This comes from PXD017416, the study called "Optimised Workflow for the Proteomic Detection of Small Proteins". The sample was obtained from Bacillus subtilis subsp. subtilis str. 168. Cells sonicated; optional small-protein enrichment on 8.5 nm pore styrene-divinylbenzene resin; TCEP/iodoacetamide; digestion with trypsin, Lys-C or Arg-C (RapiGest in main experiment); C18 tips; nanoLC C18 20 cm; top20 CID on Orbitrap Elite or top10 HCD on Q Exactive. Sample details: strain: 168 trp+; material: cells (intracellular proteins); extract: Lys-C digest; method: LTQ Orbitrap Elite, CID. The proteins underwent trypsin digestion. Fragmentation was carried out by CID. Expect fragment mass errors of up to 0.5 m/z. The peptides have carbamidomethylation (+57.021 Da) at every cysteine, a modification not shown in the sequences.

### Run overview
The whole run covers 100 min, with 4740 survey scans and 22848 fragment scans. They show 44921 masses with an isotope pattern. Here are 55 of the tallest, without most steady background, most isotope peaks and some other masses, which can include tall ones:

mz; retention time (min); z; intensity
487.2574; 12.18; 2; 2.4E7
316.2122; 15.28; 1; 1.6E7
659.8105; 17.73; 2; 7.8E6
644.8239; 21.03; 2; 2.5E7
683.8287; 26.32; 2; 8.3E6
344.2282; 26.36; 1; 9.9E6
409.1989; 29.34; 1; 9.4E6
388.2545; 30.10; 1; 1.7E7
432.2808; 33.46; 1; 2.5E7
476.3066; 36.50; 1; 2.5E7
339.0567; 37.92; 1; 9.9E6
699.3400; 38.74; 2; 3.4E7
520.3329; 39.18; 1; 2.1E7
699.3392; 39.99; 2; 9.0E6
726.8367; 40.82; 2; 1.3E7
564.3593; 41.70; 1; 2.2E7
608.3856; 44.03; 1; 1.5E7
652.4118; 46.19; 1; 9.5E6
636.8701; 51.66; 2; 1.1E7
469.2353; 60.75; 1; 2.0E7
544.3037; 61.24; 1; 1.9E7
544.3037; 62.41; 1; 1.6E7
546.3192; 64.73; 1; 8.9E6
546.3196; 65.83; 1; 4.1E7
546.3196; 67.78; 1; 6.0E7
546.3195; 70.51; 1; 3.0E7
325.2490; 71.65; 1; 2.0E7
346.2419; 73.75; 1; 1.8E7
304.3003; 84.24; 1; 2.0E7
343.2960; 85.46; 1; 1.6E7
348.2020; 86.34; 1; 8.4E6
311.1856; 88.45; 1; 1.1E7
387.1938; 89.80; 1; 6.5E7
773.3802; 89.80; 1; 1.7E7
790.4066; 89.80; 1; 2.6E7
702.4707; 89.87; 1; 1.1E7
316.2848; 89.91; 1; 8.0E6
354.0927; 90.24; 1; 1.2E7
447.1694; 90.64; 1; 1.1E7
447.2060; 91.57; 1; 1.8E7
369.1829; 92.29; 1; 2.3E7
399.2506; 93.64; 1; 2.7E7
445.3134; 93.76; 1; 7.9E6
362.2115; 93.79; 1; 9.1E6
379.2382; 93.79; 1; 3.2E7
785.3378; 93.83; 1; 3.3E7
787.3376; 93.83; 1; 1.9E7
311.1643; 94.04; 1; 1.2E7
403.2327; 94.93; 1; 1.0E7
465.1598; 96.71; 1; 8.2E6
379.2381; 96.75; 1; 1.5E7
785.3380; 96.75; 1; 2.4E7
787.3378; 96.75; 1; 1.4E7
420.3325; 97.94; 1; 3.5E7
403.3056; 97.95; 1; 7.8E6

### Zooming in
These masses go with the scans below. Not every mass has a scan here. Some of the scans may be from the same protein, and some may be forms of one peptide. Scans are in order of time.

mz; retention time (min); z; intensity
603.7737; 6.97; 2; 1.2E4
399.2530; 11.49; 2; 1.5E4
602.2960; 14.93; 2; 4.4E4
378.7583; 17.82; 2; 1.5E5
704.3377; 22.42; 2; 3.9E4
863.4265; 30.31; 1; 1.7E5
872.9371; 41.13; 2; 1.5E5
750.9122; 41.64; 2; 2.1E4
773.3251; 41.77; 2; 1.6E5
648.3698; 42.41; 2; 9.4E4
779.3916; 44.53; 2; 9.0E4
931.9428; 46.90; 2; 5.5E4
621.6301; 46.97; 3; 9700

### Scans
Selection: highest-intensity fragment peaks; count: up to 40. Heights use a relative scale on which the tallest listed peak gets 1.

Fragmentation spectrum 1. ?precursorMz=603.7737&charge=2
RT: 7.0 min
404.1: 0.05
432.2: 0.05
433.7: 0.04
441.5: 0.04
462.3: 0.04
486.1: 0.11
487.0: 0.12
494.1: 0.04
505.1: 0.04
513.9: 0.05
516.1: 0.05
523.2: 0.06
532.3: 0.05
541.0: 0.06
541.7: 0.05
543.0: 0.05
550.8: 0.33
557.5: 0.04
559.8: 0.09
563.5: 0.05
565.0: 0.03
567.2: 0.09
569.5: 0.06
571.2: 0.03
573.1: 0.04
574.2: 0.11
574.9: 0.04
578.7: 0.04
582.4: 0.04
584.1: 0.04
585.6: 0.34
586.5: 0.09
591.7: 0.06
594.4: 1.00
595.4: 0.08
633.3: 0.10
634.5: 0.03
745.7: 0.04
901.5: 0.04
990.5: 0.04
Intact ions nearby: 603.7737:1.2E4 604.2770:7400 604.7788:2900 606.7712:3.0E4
Annotated peaks: none made
Best candidate: unassigned

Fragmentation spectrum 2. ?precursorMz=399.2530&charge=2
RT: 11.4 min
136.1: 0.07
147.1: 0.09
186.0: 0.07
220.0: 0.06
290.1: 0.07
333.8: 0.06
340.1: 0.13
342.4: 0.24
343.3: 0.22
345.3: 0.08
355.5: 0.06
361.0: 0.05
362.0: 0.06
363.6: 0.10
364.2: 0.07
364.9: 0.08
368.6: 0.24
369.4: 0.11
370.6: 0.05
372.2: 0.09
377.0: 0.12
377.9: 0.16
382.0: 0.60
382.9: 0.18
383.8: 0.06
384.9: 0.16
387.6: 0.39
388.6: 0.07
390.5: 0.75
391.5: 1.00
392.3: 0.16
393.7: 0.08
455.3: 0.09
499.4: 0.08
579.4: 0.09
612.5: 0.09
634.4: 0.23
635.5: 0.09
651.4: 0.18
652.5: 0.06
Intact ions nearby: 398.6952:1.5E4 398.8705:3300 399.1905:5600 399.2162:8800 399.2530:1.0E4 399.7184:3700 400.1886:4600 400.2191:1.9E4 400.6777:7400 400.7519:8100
Annotated peaks: y1 +K = 147.1; y4 +RPV = 499.4; y5 +L = 612.5; b2 +AN = 186.0; b4 +LR = 455.3; b6 +PV = 651.4; b6-17 = 634.4; precursor-18(2+) = 390.5; b6-17+i = 635.5; b6+i = 652.5
Best candidate: ANLRPVK (firm, 98%)

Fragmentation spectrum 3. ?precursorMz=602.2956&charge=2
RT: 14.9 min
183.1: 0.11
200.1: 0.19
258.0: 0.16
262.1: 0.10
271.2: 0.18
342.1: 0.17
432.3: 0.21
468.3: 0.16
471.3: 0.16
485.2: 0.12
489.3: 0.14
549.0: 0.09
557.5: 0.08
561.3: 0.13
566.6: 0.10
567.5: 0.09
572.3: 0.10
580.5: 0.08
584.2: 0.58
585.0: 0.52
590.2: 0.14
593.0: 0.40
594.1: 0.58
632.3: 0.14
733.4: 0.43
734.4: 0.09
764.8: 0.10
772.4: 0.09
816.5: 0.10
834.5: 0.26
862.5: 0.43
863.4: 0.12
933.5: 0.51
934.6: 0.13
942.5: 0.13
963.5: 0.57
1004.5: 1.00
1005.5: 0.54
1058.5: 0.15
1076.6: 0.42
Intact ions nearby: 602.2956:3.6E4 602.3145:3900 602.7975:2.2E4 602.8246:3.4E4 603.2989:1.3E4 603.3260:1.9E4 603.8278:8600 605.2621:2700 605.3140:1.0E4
Annotated peaks: y2 +DK = 262.1; y4 +GI = 432.3; y5 +E = 561.3; y6 +A = 632.3; y7 +T = 733.4; y8 +E = 862.5; y9 +A = 933.5; y10 +A = 1004.5; b2 +AQ = 200.1; b3 +A = 271.2; b4 +A = 342.1; b5 +E = 471.3; b6 +T = 572.3; b8 +AE = 772.4; b10 +GI = 942.5; b2-17 = 183.1; precursor-18(2+) = 593.0; y7+i = 734.4; y8+i = 863.4; y9+i = 934.6; y10+i = 1005.5
Best candidate: AQAAETAEGIDK (firm, 99%)

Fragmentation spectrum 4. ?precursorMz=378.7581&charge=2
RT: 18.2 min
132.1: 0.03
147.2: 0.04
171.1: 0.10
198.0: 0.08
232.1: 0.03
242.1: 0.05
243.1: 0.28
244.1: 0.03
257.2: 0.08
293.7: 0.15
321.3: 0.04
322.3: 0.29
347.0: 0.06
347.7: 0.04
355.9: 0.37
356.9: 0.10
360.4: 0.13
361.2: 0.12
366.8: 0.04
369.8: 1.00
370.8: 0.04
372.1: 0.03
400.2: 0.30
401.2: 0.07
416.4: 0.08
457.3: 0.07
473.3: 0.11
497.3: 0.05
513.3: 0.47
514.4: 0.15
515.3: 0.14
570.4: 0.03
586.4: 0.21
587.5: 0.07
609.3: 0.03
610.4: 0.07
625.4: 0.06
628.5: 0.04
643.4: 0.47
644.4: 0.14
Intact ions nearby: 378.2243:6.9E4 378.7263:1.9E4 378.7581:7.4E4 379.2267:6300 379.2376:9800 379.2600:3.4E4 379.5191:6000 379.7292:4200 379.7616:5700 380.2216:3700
Annotated peaks: y1 +K = 147.2; y3 +RL = 416.4; y4 +V = 515.3; y5 +A = 586.4; y5(2+) = 293.7; y6 +G = 643.4; y6(2+) = 322.3; b2 +IG = 171.1; b3 +A = 242.1; b5 +VR = 497.3; b6 +L = 610.4; y2-17 = 243.1; y6-18 = 625.4; precursor-18(2+) = 369.8; y5+i = 587.5; y6+i = 644.4
Best candidate: IGAVRLK (firm, 99%)

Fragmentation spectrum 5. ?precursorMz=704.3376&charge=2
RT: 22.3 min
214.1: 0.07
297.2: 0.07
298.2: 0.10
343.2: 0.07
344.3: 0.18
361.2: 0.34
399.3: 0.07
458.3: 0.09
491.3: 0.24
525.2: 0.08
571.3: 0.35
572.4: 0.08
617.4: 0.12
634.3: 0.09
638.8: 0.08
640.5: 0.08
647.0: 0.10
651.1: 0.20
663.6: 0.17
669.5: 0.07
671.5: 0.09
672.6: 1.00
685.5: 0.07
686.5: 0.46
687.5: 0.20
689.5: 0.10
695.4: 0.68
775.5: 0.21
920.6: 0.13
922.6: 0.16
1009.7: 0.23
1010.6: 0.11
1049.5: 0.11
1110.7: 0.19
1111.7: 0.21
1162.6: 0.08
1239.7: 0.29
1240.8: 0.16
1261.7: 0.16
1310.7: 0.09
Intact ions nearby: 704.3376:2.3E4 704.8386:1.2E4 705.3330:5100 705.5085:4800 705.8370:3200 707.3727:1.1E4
Annotated peaks: y5 = 617.4; y7 +SA = 775.5; y8 +M[Oxidation] = 922.6; y9 +S = 1009.7; y10 +T = 1110.7; y11 +E = 1239.7; y12 +A = 1310.7; b3 +PAE = 298.2; b4 +T = 399.3; b9 = 920.6; b10 +E = 1049.5; b11 +L = 1162.6; b12 +V = 1261.7; y6-17 = 671.5; y12-18(2+) = 647.0; a5 = 458.3; precursor-18(2+) = 695.4; y9+i = 1010.6; y11+i = 1240.8
Best candidate: PAETSM[Oxidation]SAEELVK (firm, 99%)

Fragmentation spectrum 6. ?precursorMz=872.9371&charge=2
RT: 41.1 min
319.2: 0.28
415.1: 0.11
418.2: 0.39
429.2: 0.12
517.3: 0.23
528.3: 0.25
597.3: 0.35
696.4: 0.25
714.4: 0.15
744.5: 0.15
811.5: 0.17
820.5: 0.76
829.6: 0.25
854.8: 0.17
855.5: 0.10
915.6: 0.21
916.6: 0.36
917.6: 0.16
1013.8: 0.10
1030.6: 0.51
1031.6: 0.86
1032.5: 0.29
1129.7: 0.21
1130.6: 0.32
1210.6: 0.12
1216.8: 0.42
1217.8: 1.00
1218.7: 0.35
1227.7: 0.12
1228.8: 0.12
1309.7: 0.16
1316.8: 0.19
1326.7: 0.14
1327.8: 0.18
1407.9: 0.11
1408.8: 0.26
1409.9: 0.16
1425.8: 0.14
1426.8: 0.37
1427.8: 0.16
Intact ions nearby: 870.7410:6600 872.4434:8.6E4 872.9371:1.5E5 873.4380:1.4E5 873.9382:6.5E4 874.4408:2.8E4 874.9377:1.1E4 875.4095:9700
Annotated peaks: y3 +N[Deamidated]GK = 319.2; y4 +V = 418.2; y5 +V = 517.3; y7 +NL = 744.5; y9 +GN[Deamidated] = 916.6; y10 +D = 1031.6; y11 +V = 1130.6; y12 +S = 1217.8; y13 +V = 1316.8; b4 = 429.2; b5 +V = 528.3; b7 +SV = 714.4; b8 +D = 829.6; b13 = 1327.8; b14 +V = 1426.8; b6-18 = 597.3; b7-18 = 696.4; b8-18 = 811.5; b12-18 = 1210.6; b13-18 = 1309.7; b14-18 = 1408.8; y9+i = 917.6; y10+i = 1032.5; y12+i = 1218.7; b14-18+i = 1409.9; b14+i = 1427.8
Best candidate: LDAEVSVDGN[Deamidated]NLVVN[Deamidated]GK (fair, 65%) or LDAEVSVDGNNLVVN[Deamidated]GK isolated at M+1 (speculative, 25%) or LDAEVSVDGNN[Deamidated]LVVN[Deamidated]GK (speculative, 10%)

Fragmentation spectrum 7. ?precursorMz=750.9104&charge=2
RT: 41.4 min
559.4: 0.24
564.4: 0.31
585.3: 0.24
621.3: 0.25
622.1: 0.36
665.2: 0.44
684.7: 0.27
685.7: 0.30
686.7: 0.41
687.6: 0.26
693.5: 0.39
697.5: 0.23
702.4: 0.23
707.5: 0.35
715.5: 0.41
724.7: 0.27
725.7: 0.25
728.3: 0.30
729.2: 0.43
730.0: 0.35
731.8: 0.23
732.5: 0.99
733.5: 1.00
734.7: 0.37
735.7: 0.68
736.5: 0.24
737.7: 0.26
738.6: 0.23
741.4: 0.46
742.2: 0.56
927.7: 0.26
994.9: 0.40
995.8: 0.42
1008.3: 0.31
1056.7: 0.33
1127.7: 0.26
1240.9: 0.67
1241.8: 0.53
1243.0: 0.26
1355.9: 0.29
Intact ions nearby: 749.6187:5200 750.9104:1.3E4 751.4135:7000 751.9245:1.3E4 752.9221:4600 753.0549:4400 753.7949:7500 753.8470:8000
Annotated peaks: y12(2+) = 702.4; b5 = 559.4; b6 +R = 715.5; b8 +VL = 927.7; b9 +E = 1056.7; b10 +A = 1127.7; b11 +I = 1240.9; b11(2+) = 621.3; b6-18 = 697.5; precursor-18(2+) = 742.2; b11+i = 1241.8
Best candidate: PFQADRVLEAINK (firm, 99%)

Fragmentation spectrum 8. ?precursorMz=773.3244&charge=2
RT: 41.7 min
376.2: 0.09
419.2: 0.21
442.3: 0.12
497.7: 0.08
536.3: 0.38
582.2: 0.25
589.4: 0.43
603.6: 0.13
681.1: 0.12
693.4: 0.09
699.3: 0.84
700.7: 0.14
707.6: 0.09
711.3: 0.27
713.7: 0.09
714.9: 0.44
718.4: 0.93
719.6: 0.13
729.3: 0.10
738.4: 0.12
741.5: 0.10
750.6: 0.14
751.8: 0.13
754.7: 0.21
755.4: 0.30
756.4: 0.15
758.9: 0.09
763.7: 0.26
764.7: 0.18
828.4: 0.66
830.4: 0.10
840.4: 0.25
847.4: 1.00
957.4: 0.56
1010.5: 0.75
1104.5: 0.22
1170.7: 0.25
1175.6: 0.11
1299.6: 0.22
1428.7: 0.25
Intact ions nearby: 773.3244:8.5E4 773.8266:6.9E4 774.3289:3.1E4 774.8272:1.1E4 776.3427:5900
Annotated peaks: y3 +EEV = 376.2; y4 +C = 536.3; y5 +Y = 699.3; y6 +E = 828.4; y7 +E = 957.4; y8 +F = 1104.5; y9 +A = 1175.6; b4 = 442.3; b5 +F = 589.4; b6 +E = 718.4; b7 +E = 847.4; b8 +Y = 1010.5; b9 +C = 1170.7; b10 +E = 1299.6; b11 +E = 1428.7; b7-17 = 830.4; b6+i = 719.6
Best candidate: LQEAFEEYCEEV (firm, 99%)

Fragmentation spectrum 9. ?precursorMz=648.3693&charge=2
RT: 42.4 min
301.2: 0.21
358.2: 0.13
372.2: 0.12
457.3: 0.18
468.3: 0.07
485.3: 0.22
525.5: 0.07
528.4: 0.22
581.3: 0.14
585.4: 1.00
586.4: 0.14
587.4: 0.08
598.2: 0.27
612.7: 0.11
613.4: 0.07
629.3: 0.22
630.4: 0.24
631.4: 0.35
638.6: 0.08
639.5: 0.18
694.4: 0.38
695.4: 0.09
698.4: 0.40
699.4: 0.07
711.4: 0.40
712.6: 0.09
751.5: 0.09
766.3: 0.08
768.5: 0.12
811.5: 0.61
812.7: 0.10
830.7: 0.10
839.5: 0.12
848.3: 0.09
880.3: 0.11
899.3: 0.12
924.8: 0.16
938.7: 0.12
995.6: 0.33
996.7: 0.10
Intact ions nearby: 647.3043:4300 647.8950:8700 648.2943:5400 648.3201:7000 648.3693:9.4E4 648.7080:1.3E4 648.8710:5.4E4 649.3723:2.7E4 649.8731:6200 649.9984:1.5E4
Annotated peaks: y4 = 358.2; y5 +V = 457.3; y6 +A = 528.4; y7 +G = 585.4; y8 +L = 698.4; y9 +L = 811.5; y10 +I = 924.8; y11 +A = 995.6; b4 = 372.2; b5 +I = 485.3; b6 +L = 598.2; b7 +L = 711.4; b8 +G = 768.5; b9 +A = 839.5; b10 +V = 938.7; b5-17 = 468.3; b6-17 = 581.3; b7-17 = 694.4; b8-17 = 751.5; b3 or y3 = 301.2; precursor-18(2+) = 639.5; y7+i = 586.4; b7-17+i = 695.4; y8+i = 699.4; b7+i = 712.6; y9+i = 812.7; y11+i = 996.7
Best candidate: NADAILLGAVGGPK (firm, 99%)

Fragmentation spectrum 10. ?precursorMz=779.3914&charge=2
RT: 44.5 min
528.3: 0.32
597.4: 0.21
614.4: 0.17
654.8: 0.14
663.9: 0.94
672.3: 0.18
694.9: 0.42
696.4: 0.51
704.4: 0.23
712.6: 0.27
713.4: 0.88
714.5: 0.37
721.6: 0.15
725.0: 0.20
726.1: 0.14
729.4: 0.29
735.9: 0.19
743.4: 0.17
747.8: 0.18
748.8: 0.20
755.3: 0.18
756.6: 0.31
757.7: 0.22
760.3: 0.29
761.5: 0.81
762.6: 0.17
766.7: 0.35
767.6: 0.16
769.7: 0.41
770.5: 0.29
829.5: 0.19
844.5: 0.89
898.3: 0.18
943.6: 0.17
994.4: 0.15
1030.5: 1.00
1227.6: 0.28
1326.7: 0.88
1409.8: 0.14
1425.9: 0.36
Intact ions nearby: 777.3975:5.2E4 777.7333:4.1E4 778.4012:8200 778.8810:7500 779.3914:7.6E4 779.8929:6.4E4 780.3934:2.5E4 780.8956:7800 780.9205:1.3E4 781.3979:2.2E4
Annotated peaks: y6 = 672.3; y7 +G = 729.4; y8 +D = 844.5; y9 +V = 943.6; y10 +S = 1030.5; b5 = 528.3; b8 +SVD = 829.5; b12 = 1227.6; b13 +V = 1326.7; b14 +V = 1425.9; b6-18 = 597.4; b7-18 = 696.4; precursor-18(2+) = 770.5
Best candidate: LDAEVSVDGNNLVVN (firm, 99%)

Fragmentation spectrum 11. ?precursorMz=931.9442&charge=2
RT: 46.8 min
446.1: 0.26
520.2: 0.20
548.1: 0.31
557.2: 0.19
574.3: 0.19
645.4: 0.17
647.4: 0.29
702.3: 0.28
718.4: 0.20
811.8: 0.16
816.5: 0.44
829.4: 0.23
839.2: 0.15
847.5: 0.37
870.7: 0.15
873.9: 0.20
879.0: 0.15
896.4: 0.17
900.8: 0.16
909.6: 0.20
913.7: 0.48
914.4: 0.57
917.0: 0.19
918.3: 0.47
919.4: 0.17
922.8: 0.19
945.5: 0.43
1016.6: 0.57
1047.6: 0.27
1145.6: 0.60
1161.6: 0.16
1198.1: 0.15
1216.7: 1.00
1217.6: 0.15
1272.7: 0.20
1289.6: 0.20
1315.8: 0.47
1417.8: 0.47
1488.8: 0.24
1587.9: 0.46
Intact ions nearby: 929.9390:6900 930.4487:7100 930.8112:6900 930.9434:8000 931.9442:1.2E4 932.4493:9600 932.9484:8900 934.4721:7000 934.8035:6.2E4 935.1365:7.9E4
Annotated peaks: y5 = 574.3; y6 +A = 645.4; y7 +G = 702.3; y8 +N = 816.5; y9 +E = 945.5; y10 +A = 1016.6; y11 +E = 1145.6; y12 +A = 1216.7; y13 +V = 1315.8; b5 = 548.1; b6 +V = 647.4; b7 +A = 718.4; b8 +E = 847.5; b10 +AE = 1047.6; b11 +N = 1161.6; b13 +GA = 1289.6; b14 +Q = 1417.8; b15 +A = 1488.8; b16 +V = 1587.9; b8-18 = 829.4; b13-17 = 1272.7; a5 = 520.2; precursor-18(2+) = 922.8; y12+i = 1217.6
Best candidate: N[Deamidated]GFEVVAEAENGAQAVEK (firm, 98%)

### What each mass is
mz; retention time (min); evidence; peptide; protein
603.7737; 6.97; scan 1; no label; -
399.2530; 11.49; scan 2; ANLRPVK; leuB
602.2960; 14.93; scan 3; AQAAETAEGIDK; atpC
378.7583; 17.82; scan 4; IGAVRLK; atpC
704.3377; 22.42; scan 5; PAETSM[Oxidation]SAEELVK; yjoA
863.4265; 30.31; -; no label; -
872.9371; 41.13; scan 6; LDAEVSVDGN[Deamidated]NLVVN[Deamidated]GK (modification uncertain); gapA
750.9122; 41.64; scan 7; PFQADRVLEAINK; cheY
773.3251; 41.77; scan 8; LQEAFEEYCEEV; brxB
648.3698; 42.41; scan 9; NADAILLGAVGGPK; leuB
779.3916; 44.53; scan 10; LDAEVSVDGNNLVVN; gapA
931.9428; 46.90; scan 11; N[Deamidated]GFEVVAEAENGAQAVEK; cheY
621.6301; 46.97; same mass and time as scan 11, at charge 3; N[Deamidated]GFEVVAEAENGAQAVEK; cheY

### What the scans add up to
- Scans 2 and 9: 2 peptides of 3-isopropylmalate dehydrogenase (leuB, P05645). These scans cover residues 65-78 and 103-109 of its 365 residues.
- Scans 3 and 4: 2 peptides of ATP synthase epsilon chain (atpC, P37812). These scans cover residues 47-53 and 79-90 of its 132 residues.
- Scans 6 and 10: 2 peptides of Glyceraldehyde-3-phosphate dehydrogenase 1 (gapA, P09124). These scans cover residues 54-70 of its 335 residues.
- Scans 7 and 11: 2 peptides of Chemotaxis protein CheY (cheY, P24072). These scans cover residues 25-42 and 105-117 of its 120 residues.